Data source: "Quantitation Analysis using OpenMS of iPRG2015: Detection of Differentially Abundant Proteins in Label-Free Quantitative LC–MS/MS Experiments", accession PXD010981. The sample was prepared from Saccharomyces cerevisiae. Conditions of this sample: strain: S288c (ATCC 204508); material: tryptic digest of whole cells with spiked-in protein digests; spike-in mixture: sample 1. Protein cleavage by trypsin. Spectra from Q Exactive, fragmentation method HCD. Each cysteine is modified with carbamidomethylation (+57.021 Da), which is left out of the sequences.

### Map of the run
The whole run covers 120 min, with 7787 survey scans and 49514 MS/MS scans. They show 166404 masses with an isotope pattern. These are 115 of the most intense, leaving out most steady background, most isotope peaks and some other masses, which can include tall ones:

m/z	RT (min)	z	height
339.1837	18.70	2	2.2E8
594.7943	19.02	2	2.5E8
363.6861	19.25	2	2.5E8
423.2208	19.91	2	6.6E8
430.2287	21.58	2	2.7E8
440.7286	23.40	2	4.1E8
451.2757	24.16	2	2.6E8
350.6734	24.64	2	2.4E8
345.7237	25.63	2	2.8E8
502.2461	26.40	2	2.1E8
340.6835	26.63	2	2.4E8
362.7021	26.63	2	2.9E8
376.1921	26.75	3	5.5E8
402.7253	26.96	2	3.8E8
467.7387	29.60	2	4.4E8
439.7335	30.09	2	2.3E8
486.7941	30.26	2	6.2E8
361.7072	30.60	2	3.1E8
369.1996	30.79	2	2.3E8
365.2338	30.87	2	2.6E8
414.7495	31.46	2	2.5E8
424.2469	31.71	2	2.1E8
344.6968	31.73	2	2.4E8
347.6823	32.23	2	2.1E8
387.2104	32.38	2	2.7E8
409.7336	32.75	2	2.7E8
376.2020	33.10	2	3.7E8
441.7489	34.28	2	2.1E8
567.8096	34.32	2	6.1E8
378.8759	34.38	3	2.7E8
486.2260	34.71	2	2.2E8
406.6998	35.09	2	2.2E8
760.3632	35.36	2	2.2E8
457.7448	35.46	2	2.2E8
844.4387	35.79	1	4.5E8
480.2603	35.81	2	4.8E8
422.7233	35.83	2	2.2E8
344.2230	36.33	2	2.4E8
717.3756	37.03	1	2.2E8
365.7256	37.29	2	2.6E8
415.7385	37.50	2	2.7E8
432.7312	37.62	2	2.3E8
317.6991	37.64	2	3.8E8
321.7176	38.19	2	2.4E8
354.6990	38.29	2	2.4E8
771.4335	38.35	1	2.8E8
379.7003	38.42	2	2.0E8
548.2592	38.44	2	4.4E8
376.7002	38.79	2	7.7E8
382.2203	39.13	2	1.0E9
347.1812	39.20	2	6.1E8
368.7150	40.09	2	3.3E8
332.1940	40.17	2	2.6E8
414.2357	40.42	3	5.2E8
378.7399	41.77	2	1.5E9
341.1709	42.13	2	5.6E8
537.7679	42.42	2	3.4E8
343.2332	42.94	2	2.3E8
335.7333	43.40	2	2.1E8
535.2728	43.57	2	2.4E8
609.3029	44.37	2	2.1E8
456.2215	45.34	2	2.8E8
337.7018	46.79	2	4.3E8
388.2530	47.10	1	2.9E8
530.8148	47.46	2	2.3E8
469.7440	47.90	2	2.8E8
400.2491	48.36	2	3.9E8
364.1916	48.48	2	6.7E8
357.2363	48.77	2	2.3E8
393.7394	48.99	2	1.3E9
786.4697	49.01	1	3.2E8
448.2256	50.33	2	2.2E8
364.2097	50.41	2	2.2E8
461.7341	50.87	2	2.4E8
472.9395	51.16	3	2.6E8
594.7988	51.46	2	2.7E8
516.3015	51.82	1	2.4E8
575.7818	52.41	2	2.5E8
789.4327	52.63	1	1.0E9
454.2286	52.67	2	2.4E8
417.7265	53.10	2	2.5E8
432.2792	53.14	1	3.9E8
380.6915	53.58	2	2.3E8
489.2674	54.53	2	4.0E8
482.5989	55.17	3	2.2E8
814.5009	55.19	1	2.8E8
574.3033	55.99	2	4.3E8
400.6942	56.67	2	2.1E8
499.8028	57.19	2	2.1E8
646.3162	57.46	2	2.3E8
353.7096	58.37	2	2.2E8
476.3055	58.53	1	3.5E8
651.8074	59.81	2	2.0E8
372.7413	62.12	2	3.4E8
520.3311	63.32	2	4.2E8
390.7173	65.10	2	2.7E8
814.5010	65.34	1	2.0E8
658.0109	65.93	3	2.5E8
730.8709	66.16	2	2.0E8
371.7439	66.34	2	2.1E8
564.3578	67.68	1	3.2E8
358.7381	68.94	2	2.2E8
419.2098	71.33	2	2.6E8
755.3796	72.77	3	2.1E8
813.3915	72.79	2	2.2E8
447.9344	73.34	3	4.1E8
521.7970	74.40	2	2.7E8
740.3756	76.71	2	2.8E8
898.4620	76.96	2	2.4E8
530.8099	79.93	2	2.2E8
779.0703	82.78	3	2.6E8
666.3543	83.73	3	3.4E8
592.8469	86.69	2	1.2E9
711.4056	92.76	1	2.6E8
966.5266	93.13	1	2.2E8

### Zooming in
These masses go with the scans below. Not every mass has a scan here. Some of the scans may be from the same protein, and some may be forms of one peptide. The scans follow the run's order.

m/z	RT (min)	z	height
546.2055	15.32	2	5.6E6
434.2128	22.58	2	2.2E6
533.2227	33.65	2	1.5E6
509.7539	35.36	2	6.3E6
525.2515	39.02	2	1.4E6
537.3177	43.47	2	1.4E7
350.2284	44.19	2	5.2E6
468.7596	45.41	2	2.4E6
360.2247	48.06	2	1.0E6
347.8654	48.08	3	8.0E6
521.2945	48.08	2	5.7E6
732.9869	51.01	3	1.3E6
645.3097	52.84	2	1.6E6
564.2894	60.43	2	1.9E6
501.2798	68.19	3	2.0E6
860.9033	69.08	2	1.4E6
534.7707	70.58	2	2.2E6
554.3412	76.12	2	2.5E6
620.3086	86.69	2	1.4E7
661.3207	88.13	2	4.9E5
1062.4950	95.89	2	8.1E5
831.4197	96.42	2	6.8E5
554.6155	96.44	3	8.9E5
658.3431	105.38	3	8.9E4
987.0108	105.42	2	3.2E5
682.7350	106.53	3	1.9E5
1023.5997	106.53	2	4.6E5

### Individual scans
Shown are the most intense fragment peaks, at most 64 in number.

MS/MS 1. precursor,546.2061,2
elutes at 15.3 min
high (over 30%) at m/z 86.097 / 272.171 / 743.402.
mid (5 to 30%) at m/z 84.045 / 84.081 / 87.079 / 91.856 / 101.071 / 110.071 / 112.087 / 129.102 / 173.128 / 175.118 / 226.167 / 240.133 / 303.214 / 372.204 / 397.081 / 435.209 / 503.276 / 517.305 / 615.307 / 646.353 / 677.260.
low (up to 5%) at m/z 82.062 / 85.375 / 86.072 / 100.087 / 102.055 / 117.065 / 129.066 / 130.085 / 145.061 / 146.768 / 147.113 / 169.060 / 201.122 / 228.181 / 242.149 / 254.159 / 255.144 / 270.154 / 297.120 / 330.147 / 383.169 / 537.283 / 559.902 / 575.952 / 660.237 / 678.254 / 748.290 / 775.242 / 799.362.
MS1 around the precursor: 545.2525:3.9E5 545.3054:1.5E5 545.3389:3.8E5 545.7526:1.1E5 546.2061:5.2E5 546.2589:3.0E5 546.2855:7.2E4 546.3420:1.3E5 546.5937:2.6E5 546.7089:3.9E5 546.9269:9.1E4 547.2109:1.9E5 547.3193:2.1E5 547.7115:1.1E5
Peaks accounted for: none
ID: unidentified

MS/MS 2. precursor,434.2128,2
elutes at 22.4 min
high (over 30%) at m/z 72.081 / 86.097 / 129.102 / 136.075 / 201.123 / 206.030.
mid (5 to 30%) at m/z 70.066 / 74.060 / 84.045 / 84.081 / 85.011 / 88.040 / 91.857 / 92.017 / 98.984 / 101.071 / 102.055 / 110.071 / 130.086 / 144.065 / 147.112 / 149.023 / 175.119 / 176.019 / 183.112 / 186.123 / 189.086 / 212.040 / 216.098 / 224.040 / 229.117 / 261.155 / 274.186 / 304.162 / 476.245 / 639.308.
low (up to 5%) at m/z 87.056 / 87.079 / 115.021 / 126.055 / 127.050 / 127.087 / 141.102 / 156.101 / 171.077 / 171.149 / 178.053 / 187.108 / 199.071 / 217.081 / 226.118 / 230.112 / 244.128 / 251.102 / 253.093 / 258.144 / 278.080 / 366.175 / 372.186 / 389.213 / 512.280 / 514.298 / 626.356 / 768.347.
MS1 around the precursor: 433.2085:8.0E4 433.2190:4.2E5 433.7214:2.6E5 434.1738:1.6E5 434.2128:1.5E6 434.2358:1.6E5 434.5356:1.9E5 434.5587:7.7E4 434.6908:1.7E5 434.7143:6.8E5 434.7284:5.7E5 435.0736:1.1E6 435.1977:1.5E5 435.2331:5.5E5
Peaks accounted for: 147.112 y1 +K | 261.155 y2 +N | 389.213 y3 +Q | 476.245 y4 +S | 639.308 y5 +Y | 229.117 b2 +DL | 129.102 y1-H2O | 130.086 y1-NH3 | 244.128 y2-NH3 | 372.186 y3-NH3 | 230.112 y4-NH3^2 | 88.040 a1 | 201.123 a2 | 84.045 Q-NH3 immonium | 84.081 K-NH3 immonium | 86.097 L/I immonium | 87.056 N immonium | 101.071 Q immonium | 136.075 Y immonium
ID: DLYSQNK [0.98]
Source protein: Ribose-phosphate pyrophosphokinase 1 (PRS1, P32895)

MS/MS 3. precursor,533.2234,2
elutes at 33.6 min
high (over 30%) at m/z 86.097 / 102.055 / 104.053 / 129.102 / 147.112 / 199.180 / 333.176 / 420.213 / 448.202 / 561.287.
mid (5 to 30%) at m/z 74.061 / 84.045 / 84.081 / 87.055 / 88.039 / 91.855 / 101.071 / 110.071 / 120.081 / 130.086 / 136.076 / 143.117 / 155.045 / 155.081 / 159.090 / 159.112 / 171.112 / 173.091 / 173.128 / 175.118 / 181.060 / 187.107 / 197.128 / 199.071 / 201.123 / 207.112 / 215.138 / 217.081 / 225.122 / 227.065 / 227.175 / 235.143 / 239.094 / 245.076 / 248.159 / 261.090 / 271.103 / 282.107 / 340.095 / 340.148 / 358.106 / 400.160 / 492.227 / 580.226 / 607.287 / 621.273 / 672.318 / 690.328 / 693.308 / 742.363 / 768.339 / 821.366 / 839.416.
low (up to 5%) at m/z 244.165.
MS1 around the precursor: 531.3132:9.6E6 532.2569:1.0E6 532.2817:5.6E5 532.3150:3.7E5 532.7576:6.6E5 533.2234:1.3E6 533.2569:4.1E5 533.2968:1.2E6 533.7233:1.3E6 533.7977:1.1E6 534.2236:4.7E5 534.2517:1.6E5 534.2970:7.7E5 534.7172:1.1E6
Peaks accounted for: 147.112 y1 +K | 333.176 y3 +GE | 448.202 y4 +D | 561.287 y5 +I | 690.328 y6 +E | 821.366 y7 +M | 245.076 b2 +ED | 129.102 y1-H2O | 130.086 y1-NH3 | 672.318 y6-H2O | 227.065 b2-H2O | 358.106 b3-H2O | 102.055 a1 | 217.081 a2 | 261.090 internal-ME | 84.045 E-H2O immonium | 84.081 K-NH3 immonium | 86.097 L/I immonium | 88.039 D immonium | 104.053 M immonium
ID: EDMEIDGEK [0.99]
Source protein: tRNA (guanine(10)-N(2))-methyltransferase (TRM11, Q12463)

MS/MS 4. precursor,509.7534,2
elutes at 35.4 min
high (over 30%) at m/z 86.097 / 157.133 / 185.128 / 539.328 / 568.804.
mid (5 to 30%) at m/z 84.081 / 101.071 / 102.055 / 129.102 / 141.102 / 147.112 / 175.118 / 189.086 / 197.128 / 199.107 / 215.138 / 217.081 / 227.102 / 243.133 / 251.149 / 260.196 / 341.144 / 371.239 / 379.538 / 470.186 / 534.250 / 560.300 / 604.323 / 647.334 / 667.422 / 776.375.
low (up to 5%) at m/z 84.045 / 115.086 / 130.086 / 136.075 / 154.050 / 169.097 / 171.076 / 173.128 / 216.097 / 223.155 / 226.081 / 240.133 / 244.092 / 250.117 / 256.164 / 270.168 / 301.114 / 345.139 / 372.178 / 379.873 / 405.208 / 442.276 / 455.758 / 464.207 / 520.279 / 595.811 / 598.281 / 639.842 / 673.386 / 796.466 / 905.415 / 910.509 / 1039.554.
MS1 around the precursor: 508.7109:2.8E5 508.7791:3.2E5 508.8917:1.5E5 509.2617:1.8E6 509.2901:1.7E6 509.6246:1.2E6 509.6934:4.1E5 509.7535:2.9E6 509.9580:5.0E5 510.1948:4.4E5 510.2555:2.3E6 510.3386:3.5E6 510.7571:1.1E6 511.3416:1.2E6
Peaks accounted for: 175.118 y1 +R | 405.208 y3 +TE | 534.250 y4 +E | 647.334 y5 +I | 776.375 y6 +E | 905.415 y7 +E | 243.133 b2 +LE | 372.178 b3 +E | 215.138 a2 | 84.045 E-H2O immonium | 86.097 L/I immonium | 102.055 E immonium
ID: LEEIETER [0.99]
Source protein: Ran GTPase-activating protein 1 (RNA1, P11745)

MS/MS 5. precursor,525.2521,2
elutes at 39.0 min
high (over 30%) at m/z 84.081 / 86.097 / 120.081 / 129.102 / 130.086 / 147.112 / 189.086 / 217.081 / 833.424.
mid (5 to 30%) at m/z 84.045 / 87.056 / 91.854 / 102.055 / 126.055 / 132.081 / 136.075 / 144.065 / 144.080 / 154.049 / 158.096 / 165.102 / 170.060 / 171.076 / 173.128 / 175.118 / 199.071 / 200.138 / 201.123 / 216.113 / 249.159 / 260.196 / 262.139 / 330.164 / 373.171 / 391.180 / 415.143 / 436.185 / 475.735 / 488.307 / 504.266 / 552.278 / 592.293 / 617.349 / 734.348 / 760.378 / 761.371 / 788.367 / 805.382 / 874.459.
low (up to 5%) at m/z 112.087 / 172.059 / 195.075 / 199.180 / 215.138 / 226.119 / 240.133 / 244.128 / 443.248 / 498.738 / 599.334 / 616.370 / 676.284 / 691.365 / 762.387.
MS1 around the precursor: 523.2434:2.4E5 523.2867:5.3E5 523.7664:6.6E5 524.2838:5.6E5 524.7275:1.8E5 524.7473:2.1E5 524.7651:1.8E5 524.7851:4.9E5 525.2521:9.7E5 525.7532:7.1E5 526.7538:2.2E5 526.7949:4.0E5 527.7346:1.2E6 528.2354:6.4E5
Peaks accounted for: 147.112 y1 +K | 262.139 y2 +D | 391.180 y3 +E | 504.266 y4 +L | 617.349 y5 +L | 833.424 y7 +SE | 217.081 b2 +SE | 788.367 b7 | 129.102 y1-H2O | 130.086 y1-NH3 | 244.128 y2-H2O | 373.171 y3-H2O | 599.334 y5-H2O | 199.071 b2-H2O | 415.143 b4-H2O | 189.086 a2 | 330.164 internal-SEL | 443.248 internal-SELL | 84.045 E-H2O immonium | 84.081 K-NH3 immonium | 86.097 L/I immonium | 102.055 E immonium
ID: SESELLEDK [0.99]
Source protein: Apurinic-apyrimidinic endonuclease 1 (APN1, P22936)

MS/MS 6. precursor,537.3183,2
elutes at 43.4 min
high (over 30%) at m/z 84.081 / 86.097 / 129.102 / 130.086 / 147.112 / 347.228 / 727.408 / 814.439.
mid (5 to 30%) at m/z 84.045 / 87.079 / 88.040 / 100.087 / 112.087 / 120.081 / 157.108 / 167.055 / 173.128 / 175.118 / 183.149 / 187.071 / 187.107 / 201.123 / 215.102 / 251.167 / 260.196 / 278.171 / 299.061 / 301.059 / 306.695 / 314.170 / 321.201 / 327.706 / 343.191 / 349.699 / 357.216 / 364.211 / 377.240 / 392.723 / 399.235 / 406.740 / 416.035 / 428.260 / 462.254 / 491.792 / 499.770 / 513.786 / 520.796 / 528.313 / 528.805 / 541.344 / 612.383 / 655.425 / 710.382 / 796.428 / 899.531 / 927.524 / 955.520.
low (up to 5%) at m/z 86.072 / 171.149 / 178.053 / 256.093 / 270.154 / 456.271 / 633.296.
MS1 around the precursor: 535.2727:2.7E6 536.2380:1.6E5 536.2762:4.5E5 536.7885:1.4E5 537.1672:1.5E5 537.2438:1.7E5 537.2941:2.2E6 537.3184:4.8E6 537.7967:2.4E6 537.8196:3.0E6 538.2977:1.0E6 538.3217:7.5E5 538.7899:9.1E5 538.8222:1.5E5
Peaks accounted for: 147.112 y1 +K | 260.196 y2 +L | 347.228 y3 +S | 462.254 y4 +D | 428.260 b4 | 541.344 b5 +L | 612.383 b6 +A | 306.695 b6^2 | 727.408 b7 +D | 364.211 b7^2 | 814.439 b8 +S | 927.524 b9 +L | 129.102 y1-H2O | 130.086 y1-NH3 | 710.382 b7-NH3 | 796.428 b8-H2O | 899.531 a9 | 528.313 prec-H2O^2 | 528.805 prec-NH3^2 | 173.128 internal-VT-CO | 187.071 internal-AD | 201.123 internal-VT | 84.081 K-NH3 immonium | 86.097 L/I immonium | 88.040 D immonium | 112.087 R-NH3 immonium
ID: RVTALADSLK [0.99]
Source protein: Ribose-phosphate pyrophosphokinase 1 (PRS1, P32895)

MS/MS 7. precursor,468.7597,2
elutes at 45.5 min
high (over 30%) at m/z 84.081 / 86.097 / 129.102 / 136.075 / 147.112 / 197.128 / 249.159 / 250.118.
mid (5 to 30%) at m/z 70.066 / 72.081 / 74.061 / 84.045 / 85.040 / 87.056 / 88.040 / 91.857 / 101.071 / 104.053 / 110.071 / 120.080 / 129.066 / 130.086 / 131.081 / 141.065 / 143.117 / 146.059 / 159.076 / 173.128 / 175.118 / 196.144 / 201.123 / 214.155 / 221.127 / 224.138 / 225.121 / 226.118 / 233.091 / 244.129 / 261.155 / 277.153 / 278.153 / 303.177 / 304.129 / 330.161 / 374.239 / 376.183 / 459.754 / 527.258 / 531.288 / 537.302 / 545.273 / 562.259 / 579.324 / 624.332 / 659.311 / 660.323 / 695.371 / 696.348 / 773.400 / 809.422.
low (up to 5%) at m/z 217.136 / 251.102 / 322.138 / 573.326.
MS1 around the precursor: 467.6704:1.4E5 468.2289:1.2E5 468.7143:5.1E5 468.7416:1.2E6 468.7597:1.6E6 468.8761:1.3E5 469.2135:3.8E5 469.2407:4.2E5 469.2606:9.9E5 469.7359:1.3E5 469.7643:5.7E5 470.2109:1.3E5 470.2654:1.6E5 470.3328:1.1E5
Peaks accounted for: 147.112 y1 +K | 261.155 y2 +N | 374.239 y3 +L | 537.302 y4 +Y | 624.332 y5 +S | 695.371 y6 +A | 129.102 y1-H2O | 130.086 y1-NH3 | 244.129 y2-NH3 | 224.138 b2-H2O | 225.121 b2-NH3 | 545.273 b5-H2O | 101.071 a1 | 214.155 a2 | 459.754 prec-H2O^2 | 304.129 internal-ASY-H2O | 322.138 internal-ASY | 84.045 Q-NH3 immonium | 84.081 K-NH3 immonium | 86.097 L/I immonium | 87.056 N immonium | 136.075 Y immonium
ID: QLASYLNK [0.99]
Source protein: Apurinic-apyrimidinic endonuclease 1 (APN1, P22936)

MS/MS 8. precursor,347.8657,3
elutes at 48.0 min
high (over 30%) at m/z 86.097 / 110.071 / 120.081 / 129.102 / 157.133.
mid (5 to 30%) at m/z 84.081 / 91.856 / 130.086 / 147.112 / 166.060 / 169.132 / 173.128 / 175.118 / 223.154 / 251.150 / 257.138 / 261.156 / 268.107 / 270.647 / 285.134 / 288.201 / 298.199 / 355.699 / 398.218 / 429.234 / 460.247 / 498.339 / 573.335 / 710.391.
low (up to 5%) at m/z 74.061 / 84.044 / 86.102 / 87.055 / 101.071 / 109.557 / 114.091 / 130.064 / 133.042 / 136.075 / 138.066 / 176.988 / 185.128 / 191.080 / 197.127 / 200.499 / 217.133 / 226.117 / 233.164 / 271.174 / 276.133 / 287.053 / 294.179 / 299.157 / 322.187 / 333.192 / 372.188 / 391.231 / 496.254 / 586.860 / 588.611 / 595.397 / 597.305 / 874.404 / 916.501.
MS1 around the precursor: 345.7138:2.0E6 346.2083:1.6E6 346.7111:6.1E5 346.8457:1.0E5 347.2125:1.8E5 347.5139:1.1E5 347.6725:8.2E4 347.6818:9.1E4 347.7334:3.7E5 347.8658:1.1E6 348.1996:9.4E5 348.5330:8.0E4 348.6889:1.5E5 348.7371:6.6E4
Peaks accounted for: 147.112 y1 +K | 74.061 y1^2 | 261.156 y2 +N | 460.247 y4 +AQ | 573.335 y5 +L | 710.391 y6 +H | 355.699 y6^2 | 429.234 y7^2 +F | 185.128 b2 +AL | 129.102 y1-H2O | 130.086 y1-NH3 | 372.188 y3-NH3 | 157.133 a2 | 223.154 internal-HL-CO | 251.150 internal-HL | 257.138 internal-FH-CO | 285.134 internal-FH | 322.187 internal-HLA | 398.218 internal-LFH | 84.044 Q-NH3 immonium | 84.081 K-NH3 immonium | 86.097 L/I immonium | 87.055 N immonium | 101.071 Q immonium | 110.071 H immonium | 120.081 F immonium
ID: ALFHLAQNK [0.99]
Source protein: Ran GTPase-activating protein 1 (RNA1, P11745)

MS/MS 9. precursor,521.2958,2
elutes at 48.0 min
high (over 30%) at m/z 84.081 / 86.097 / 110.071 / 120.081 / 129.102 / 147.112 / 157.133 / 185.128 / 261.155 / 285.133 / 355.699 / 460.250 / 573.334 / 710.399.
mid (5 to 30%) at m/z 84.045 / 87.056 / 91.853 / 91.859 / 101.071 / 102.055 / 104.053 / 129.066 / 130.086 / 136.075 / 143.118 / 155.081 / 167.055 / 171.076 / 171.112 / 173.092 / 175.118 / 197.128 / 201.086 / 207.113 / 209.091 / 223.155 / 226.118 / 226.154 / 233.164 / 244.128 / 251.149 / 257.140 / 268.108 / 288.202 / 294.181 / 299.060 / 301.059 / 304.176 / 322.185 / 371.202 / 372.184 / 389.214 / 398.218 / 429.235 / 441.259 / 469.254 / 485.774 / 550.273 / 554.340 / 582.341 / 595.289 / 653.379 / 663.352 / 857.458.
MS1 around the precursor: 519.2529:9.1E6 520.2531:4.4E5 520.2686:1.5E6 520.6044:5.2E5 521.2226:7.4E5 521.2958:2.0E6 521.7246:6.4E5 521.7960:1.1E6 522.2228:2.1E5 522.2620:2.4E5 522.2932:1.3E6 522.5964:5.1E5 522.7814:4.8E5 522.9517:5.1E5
The same neutral mass as scan 8, in a different charge state and at about the same time. Recurring here: scan 8's b2, y1, y2, y4, y5, y6, y6^2 and y7^2.
Peaks accounted for: 147.112 y1 +K | 261.155 y2 +N | 389.214 y3 +Q | 460.250 y4 +A | 573.334 y5 +L | 710.399 y6 +H | 355.699 y6^2 | 857.458 y7 +F | 429.235 y7^2 | 485.774 y8^2 +L | 185.128 b2 +AL | 469.254 b4 +FH | 582.341 b5 +L | 653.379 b6 +A | 129.102 y1-H2O | 130.086 y1-NH3 | 244.128 y2-NH3 | 371.202 y3-H2O | 372.184 y3-NH3 | 157.133 a2 | 441.259 a4 | 554.340 a5 | 223.155 internal-HL-CO | 251.149 internal-HL | 257.140 internal-FH-CO | 285.133 internal-FH | 322.185 internal-HLA | 398.218 internal-LFH | 84.045 Q-NH3 immonium | 84.081 K-NH3 immonium | 86.097 L/I immonium | 87.056 N immonium | 101.071 Q immonium | 110.071 H immonium | 120.081 F immonium
ID: ALFHLAQNK [0.99]
Source protein: Ran GTPase-activating protein 1 (RNA1, P11745)

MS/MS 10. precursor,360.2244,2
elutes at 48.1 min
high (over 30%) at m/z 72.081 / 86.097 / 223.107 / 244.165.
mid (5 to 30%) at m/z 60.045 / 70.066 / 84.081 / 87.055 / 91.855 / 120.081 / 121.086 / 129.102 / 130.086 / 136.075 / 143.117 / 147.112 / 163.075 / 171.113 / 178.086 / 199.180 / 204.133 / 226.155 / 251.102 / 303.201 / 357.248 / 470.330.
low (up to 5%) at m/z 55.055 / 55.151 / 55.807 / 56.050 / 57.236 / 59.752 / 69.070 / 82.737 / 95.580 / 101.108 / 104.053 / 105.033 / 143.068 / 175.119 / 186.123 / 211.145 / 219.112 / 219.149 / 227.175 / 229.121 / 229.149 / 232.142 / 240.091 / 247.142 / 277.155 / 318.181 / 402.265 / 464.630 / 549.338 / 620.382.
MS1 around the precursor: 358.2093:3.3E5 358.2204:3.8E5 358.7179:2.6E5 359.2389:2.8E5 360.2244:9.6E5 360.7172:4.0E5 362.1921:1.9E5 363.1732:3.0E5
Peaks accounted for: 147.112 y1 +K | 204.133 y2 +G | 303.201 y3 +V | 402.265 y4 +V | 549.338 y5 +F | 620.382 y6 +A | 171.113 b2 +VA | 318.181 b3 +F | 129.102 y1-H2O | 130.086 y1-NH3 | 186.123 y2-H2O | 143.117 a2 | 72.081 V immonium | 84.081 K-NH3 immonium | 101.108 K immonium | 120.081 F immonium
ID: VAFVVGK [0.99]
Source protein: Methyltransferase OMS1, mitochondrial (OMS1, Q06668)

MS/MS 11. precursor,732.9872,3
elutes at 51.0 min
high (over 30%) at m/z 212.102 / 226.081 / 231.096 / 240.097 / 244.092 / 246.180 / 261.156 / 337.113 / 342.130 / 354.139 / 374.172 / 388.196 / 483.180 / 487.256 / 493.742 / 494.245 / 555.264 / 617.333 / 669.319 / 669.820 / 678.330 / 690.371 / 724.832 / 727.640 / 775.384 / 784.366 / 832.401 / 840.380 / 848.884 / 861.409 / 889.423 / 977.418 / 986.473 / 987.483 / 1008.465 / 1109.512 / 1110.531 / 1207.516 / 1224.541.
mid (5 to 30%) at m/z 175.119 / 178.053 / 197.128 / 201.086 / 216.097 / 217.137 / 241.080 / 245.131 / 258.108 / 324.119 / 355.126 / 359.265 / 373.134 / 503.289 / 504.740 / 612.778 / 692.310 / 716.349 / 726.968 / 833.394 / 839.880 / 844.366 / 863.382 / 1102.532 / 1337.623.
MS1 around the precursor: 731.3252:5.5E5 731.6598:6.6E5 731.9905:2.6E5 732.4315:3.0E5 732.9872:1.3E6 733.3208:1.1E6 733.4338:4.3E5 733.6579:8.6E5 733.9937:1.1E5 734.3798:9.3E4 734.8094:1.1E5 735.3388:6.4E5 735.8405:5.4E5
Peaks accounted for: 261.156 y2 +NK | 503.289 y4 +NK | 617.333 y5 +N | 861.409 y7 +ED | 1008.465 y8 +F | 504.740 y8^2 | 1109.512 y9 +T | 555.264 y9^2 | 1224.541 y10 +D | 612.778 y10^2 | 1337.623 y11 +L | 669.319 y11^2 | 784.366 y13^2 +TE | 848.884 y14^2 +E | 258.108 b2 +EQ | 844.366 y7-NH3 | 1207.516 y10-NH3 | 724.832 y12-H2O^2 | 839.880 y14-H2O^2 | 840.380 y14-NH3^2 | 240.097 b2-H2O | 241.080 b2-NH3 | 354.139 b3-H2O | 355.126 b3-NH3 | 483.180 b4-H2O | 216.097 internal-NE-CO | 226.081 internal-NE-H2O | 231.096 internal-ET | 244.092 internal-NE | 373.134 internal-NEE | 669.820 y11^2 13C
ID: EQNEETELDTFEDNNKNK [0.99]
Source protein: Pescadillo homolog (NOP7, P53261)

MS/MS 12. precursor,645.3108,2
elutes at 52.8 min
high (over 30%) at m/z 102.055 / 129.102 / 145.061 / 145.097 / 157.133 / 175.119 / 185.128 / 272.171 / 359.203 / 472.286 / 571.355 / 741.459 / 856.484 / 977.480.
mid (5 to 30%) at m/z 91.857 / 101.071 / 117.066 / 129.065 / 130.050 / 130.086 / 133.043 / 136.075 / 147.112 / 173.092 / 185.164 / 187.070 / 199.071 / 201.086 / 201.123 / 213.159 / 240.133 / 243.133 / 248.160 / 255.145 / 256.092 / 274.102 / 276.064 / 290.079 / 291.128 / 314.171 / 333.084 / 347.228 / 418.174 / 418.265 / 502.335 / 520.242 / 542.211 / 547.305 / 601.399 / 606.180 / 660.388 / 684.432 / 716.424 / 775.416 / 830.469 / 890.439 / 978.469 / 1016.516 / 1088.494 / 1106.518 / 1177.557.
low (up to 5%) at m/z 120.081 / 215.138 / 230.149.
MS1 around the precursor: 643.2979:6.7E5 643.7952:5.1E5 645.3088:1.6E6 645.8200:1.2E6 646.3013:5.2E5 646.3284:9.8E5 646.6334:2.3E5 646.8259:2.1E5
Peaks accounted for: 175.119 y1 +R | 272.171 y2 +P | 359.203 y3 +S | 472.286 y4 +L | 571.355 y5 +V | 684.432 y6 +I | 741.459 y7 +G | 856.484 y8 +D | 1016.516 y9 +C | 145.061 b2 +SG | 274.102 b3 +E | 606.180 b6 +CDG | 255.145 y2-NH3 | 256.092 b3-H2O | 117.066 a2 | 333.084 internal-CDG | 102.055 E immonium | 133.043 C(cam) immonium
ID: SGECDGIVLSPR [0.99]
Source protein: Nucleoporin NUP157 (NUP157, P40064)

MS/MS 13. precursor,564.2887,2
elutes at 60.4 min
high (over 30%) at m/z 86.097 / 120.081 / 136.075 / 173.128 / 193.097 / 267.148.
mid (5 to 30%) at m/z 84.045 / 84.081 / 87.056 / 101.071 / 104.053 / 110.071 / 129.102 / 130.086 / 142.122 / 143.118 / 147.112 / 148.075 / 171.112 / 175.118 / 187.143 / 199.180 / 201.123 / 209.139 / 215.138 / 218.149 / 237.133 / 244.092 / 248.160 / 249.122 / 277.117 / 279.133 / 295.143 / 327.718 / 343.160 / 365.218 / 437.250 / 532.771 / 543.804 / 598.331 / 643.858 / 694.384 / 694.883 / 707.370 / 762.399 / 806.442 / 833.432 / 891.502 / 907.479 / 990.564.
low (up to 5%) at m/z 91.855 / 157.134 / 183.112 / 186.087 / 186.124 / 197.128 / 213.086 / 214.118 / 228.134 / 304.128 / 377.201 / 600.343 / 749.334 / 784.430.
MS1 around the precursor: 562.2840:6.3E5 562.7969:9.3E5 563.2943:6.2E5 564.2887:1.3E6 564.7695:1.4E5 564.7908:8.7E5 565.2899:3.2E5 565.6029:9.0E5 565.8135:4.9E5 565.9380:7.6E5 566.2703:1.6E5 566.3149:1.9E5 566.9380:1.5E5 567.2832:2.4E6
Peaks accounted for: 147.112 y1 +K | 248.160 y2 +T | 377.201 y3 +E | 762.399 y7 | 833.432 y8 +A | 295.143 b2 +FF | 129.102 y1-H2O | 130.086 y1-NH3 | 267.148 a2 | 84.045 E-H2O immonium | 84.081 K-NH3 immonium | 86.097 L/I immonium | 87.056 N immonium | 120.081 F immonium
ID: FFASLNAETK [0.99]
Source protein: Purine-cytosine permease FCY2 (FCY2, P17064)

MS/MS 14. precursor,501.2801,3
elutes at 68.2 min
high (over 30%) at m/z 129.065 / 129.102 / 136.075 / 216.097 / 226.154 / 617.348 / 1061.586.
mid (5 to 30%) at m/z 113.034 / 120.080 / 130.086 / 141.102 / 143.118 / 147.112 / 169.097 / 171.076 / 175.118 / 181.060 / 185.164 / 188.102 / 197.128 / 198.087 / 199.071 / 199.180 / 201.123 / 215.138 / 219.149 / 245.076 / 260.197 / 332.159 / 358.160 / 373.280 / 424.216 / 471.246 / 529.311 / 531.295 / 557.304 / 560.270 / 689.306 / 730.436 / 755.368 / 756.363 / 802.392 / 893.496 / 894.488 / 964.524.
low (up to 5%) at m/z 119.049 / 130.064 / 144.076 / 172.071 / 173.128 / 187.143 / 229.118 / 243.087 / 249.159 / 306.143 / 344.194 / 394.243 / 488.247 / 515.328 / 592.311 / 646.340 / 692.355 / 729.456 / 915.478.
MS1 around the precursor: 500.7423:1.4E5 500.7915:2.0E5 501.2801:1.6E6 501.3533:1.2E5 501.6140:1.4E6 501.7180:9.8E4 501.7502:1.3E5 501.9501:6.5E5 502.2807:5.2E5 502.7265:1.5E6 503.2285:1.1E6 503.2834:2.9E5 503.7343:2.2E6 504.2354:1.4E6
Peaks accounted for: 147.112 y1 +K | 260.197 y2 +I | 373.280 y3 +L | 187.143 y3^2 | 617.348 y5 +DE | 730.436 y6 +I | 893.496 y7 +Y | 964.524 y8 +A | 1061.586 y9 +P | 531.295 y9^2 | 216.097 b2 +TN | 129.102 y1-H2O | 130.086 y1-NH3 | 198.087 b2-H2O | 199.071 b2-NH3 | 424.216 b4-NH3 | 592.311 b6-NH3 | 755.368 b7-NH3 | 188.102 a2 | 332.159 internal-PAY | 358.160 internal-IDE | 394.243 internal-PKPA | 471.246 internal-IDEL | 557.304 internal-PKPAY | 560.270 internal-PAYID | 136.075 Y immonium
ID: TNPKPAYIDELIK [0.99]
Source protein: Phosphopantothenate--cysteine ligase CAB2 (CAB2, P40506)

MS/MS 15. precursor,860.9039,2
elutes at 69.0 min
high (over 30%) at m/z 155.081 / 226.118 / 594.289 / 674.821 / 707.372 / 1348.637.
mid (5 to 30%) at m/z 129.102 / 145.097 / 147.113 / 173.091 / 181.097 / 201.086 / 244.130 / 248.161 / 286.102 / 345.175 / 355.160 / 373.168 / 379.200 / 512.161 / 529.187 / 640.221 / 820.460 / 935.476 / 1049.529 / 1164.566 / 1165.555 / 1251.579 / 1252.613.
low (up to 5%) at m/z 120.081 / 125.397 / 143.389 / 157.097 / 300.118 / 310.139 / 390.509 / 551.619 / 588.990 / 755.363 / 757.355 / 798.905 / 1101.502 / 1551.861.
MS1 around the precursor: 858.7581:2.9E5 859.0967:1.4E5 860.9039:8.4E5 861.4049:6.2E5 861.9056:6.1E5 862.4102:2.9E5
Peaks accounted for: 147.113 y1 +K | 248.161 y2 +T | 379.200 y3 +M | 594.289 y5 +SQ | 707.372 y6 +L | 820.460 y7 +I | 935.476 y8 +D | 1049.529 y9 +N | 1164.566 y10 +D | 1251.579 y11 +S | 1348.637 y12 +P | 674.821 y12^2 | 173.091 b2 +AT | 244.130 b3 +A | 373.168 b4 +E | 129.102 y1-H2O | 155.081 b2-H2O | 226.118 b3-H2O | 355.160 b4-H2O | 145.097 a2 | 345.175 a4 | 201.086 internal-AE | 300.118 internal-PSD | 529.187 internal-PSDND
ID: ATAEPSDNDILSQMTK [0.99]
Source protein: Apurinic-apyrimidinic endonuclease 1 (APN1, P22936)

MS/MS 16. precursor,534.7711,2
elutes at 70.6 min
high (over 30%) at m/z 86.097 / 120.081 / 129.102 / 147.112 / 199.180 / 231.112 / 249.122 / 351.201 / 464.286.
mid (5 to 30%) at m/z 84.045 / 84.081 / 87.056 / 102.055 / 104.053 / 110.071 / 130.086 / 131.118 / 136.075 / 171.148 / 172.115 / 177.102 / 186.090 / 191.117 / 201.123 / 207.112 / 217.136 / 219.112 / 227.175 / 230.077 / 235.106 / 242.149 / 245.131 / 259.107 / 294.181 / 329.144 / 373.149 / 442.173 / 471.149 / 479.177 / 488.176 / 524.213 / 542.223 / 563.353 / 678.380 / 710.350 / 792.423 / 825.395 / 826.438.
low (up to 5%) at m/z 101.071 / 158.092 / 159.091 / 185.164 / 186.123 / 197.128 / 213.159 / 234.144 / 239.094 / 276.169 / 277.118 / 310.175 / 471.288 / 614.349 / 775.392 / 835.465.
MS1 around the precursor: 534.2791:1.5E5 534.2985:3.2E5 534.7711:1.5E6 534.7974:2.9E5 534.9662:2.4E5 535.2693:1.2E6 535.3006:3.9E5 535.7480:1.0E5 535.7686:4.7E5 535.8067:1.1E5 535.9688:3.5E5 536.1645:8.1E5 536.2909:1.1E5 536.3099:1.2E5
Peaks accounted for: 147.112 y1 +K | 294.181 y2 +F | 351.201 y3 +G | 464.286 y4 +I | 563.353 y5 +V | 678.380 y6 +D | 792.423 y7 +N | 277.118 b2 +EF | 129.102 y1-H2O | 130.086 y1-NH3 | 276.169 y2-H2O | 775.392 y7-NH3 | 259.107 b2-H2O | 373.149 b3-H2O | 488.176 b4-H2O | 102.055 a1 | 249.122 a2 | 185.164 internal-VI-CO | 213.159 internal-VI | 230.077 internal-ND | 329.144 internal-NDV | 84.045 E-H2O immonium | 84.081 K-NH3 immonium | 86.097 L/I immonium | 87.056 N immonium | 120.081 F immonium
ID: EFNDVIGFK [0.99]
Source protein: Apurinic-apyrimidinic endonuclease 1 (APN1, P22936)

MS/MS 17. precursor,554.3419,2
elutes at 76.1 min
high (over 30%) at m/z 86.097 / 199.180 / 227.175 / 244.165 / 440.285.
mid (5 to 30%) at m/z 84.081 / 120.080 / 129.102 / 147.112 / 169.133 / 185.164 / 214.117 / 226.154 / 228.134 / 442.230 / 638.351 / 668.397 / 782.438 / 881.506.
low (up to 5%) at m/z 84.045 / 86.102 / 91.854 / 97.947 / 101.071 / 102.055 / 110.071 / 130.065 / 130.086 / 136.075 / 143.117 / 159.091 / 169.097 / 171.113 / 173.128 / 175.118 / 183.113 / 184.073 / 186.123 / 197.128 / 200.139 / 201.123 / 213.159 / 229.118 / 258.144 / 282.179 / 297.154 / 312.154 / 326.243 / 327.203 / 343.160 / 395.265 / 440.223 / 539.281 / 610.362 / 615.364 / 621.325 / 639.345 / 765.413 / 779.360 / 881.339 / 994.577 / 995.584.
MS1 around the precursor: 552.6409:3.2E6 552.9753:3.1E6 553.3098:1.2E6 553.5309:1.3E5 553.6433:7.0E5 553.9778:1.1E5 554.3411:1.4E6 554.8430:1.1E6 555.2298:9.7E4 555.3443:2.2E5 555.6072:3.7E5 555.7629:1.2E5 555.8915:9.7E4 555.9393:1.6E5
Peaks accounted for: 147.112 y1 +K | 244.165 y2 +P | 782.438 y7 | 881.506 y8 +V | 227.175 b2 +LI | 326.243 b3 +V | 440.285 b4 +N | 668.397 b6 +LD | 129.102 y1-H2O | 130.086 y1-NH3 | 226.154 y2-H2O | 765.413 y7-NH3 | 199.180 a2 | 169.133 internal-PV-CO | 185.164 internal-IV-CO | 186.123 internal-VN-CO | 197.128 internal-PV | 200.139 internal-NL-CO | 201.123 internal-LD-CO | 213.159 internal-IV | 214.117 internal-VN | 228.134 internal-NL | 229.118 internal-LD | 312.154 internal-DPV | 327.203 internal-IVN | 343.160 internal-NLD | 442.230 internal-VNLD | 84.081 K-NH3 immonium | 86.097 L/I immonium
ID: LIVNLDPVPK [0.99]
Source protein: Phosphopantothenate--cysteine ligase CAB2 (CAB2, P40506)

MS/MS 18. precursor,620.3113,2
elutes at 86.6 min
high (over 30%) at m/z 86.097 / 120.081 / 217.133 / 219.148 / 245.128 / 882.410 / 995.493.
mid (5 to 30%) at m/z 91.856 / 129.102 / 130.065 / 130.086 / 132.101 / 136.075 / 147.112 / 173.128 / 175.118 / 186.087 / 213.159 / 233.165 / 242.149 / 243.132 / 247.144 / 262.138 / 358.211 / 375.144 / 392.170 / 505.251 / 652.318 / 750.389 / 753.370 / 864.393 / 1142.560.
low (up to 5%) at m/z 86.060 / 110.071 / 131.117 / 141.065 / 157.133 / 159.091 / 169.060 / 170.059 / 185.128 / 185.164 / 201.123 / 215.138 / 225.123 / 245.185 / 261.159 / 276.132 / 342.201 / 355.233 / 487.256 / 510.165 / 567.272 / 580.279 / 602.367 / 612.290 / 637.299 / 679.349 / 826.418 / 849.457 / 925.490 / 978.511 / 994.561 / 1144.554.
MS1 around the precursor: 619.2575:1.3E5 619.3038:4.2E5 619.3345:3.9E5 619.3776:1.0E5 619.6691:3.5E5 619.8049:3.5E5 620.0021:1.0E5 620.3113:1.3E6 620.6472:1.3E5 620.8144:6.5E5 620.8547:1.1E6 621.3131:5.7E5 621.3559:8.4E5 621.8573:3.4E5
Peaks accounted for: 175.118 y1 +R | 392.170 y3 +CG | 505.251 y4 +I | 652.318 y5 +F | 753.370 y6 +T | 882.410 y7 +E | 995.493 y8 +L | 1142.560 y9 +F | 245.128 b2 +PF | 358.211 b3 +L | 487.256 b4 +E | 375.144 y3-NH3 | 864.393 y7-H2O | 217.133 a2 | 215.138 internal-LE-CO | 225.123 internal-LE-H2O | 233.165 internal-FL-CO | 243.132 internal-LE | 261.159 internal-FL | 86.097 L/I immonium | 120.081 F immonium
ID: PFLETFICGR [0.99]
Source protein: Ran GTPase-activating protein 1 (RNA1, P11745)

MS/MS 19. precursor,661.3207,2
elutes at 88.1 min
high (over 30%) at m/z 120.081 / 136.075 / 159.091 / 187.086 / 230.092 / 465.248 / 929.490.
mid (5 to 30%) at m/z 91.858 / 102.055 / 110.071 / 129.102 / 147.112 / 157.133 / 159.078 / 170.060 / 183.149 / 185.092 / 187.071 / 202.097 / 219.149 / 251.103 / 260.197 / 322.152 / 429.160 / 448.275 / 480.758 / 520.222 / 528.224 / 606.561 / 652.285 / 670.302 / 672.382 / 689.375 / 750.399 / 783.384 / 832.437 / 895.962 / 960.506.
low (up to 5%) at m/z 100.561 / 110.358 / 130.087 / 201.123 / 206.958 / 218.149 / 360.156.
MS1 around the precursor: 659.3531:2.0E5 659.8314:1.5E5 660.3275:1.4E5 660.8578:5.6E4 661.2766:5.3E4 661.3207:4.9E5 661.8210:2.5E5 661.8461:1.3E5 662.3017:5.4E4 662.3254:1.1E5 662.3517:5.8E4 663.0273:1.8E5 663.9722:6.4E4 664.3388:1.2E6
Peaks accounted for: none
ID: unassigned

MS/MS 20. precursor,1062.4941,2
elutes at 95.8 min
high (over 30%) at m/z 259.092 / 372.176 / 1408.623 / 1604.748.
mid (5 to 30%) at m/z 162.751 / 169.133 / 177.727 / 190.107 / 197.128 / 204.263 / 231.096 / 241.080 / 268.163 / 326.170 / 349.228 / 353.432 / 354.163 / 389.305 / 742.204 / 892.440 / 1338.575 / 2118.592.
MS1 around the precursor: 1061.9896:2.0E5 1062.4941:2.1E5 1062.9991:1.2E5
Peaks accounted for: 1408.623 y11 | 1604.748 y13 +PV | 259.092 b2 +EE | 372.176 b3 +L | 241.080 b2-H2O | 354.163 b3-H2O | 231.096 a2 | 169.133 internal-PV-CO | 197.128 internal-PV | 268.163 internal-PVA
ID: EELFPVAYTTEEEQYFK as its M+1 isotope [0.90]
Source protein: Phosphopantothenate--cysteine ligase CAB2 (CAB2, P40506)

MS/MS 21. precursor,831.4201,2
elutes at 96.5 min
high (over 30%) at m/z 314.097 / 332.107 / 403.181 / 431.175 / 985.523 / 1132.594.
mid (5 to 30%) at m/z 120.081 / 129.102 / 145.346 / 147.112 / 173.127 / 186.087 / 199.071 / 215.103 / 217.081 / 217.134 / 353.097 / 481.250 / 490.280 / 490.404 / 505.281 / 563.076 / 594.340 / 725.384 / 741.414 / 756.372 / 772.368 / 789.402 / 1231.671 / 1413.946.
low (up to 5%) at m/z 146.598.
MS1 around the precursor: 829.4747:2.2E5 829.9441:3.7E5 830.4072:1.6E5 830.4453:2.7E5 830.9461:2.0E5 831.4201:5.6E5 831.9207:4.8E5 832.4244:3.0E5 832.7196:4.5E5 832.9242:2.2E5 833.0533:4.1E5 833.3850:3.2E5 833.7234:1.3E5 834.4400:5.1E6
Peaks accounted for: 147.112 y1 +K | 505.281 y4 +LMN | 789.402 y6 +HF | 985.523 y8 +PV | 1132.594 y9 +F | 1231.671 y10 +V | 217.081 b2 +DT | 332.107 b3 +D | 431.175 b4 +V | 129.102 y1-H2O | 772.368 y6-NH3 | 199.071 b2-H2O | 314.097 b3-H2O | 403.181 a4 | 215.103 internal-DV | 594.340 internal-PVHFL | 120.081 F immonium
ID: DTDVVFPVHFLMNK [0.99]
Source protein: Nucleoporin NUP157 (NUP157, P40064)

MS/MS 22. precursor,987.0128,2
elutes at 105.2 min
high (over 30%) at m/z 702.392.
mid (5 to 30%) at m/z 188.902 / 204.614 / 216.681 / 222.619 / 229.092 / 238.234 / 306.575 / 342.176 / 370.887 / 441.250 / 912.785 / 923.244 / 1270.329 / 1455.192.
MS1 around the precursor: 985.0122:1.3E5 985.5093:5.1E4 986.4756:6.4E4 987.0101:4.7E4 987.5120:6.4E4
Peaks accounted for: 702.392 y6 | 229.092 b2 +NN | 342.176 b3 +L | 441.250 b4 +V
ID: NNLVIDTILCDPPYGIR [0.90]
Source protein: tRNA (guanine(10)-N(2))-methyltransferase (TRM11, Q12463)

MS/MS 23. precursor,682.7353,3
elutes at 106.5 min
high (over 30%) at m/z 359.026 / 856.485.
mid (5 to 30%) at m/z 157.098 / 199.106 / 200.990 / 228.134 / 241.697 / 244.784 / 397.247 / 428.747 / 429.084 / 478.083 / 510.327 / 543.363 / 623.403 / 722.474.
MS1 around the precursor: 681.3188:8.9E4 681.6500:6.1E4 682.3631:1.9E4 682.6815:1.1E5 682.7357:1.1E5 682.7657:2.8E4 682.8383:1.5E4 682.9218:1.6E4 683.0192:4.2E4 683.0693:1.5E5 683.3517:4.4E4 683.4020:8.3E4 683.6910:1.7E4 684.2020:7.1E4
Peaks accounted for: 543.363 y5 | 856.485 y8 +PTD | 428.747 y8^2 | 397.247 b4 | 510.327 b5 +I | 623.403 b6 +L | 722.474 b7 +V | 157.098 a2 | 199.106 internal-PT
ID: SPLVILVPTAAQPTDILAAR [0.90]
Source protein: Phosphatidylinositol 4,5-bisphosphate-binding protein SLM1 (SLM1, P40485)

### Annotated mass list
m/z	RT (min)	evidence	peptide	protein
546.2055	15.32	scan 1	not assigned	-
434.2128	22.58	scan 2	DLYSQNK	PRS1
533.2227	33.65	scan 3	EDMEIDGEK	TRM11
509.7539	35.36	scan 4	LEEIETER	RNA1
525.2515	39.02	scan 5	SESELLEDK	APN1
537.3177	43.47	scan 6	RVTALADSLK	PRS1
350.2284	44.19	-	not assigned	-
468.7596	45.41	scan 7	QLASYLNK	APN1
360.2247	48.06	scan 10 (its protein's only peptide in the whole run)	VAFVVGK	OMS1 (rests on one peptide)
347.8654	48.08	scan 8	ALFHLAQNK	RNA1
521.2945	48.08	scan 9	ALFHLAQNK	RNA1
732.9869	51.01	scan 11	EQNEETELDTFEDNNKNK	NOP7
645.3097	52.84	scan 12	SGECDGIVLSPR	NUP157
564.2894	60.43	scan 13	FFASLNAETK	FCY2
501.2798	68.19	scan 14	TNPKPAYIDELIK	CAB2
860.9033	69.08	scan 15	ATAEPSDNDILSQMTK	APN1
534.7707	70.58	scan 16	EFNDVIGFK	APN1
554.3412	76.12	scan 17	LIVNLDPVPK	CAB2
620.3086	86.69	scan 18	PFLETFICGR	RNA1
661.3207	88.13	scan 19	not assigned	-
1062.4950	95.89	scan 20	EELFPVAYTTEEEQYFK as its M+1 isotope	CAB2
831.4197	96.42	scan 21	DTDVVFPVHFLMNK	NUP157
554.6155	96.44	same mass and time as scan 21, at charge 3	DTDVVFPVHFLMNK	NUP157
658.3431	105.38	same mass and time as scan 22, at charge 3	NNLVIDTILCDPPYGIR	TRM11
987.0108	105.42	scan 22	NNLVIDTILCDPPYGIR	TRM11
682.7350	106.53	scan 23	SPLVILVPTAAQPTDILAAR	SLM1
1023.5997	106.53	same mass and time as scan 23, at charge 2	SPLVILVPTAAQPTDILAAR	SLM1

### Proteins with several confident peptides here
- Scans 2 and 6: 2 peptides of Ribose-phosphate pyrophosphokinase 1 (PRS1, P32895). These scans cover residues 177-186 and 201-207 of its 427 residues.
- Scans 3 and 22: 2 peptides of tRNA (guanine(10)-N(2))-methyltransferase (TRM11, Q12463). These scans cover residues 281-297 and 315-323 of its 433 residues.
- Scans 4, 8, 9 and 18: 3 peptides of Ran GTPase-activating protein 1 (RNA1, P11745). These scans cover residues 159-167, 173-182 and 377-384 of its 407 residues.
- Scans 5, 7, 15 and 16: 4 peptides of Apurinic-apyrimidinic endonuclease 1 (APN1, P22936). These scans cover residues 138-145, 215-223, 297-305 and 345-360 of its 367 residues.
- Scans 12 and 21: 2 peptides of Nucleoporin NUP157 (NUP157, P40064). These scans cover residues 697-708 and 1278-1291 of its 1391 residues.
- Scans 14, 17 and 20: 3 peptides of Phosphopantothenate--cysteine ligase CAB2 (CAB2, P40506). These scans cover residues 29-58 and 253-262 of its 365 residues.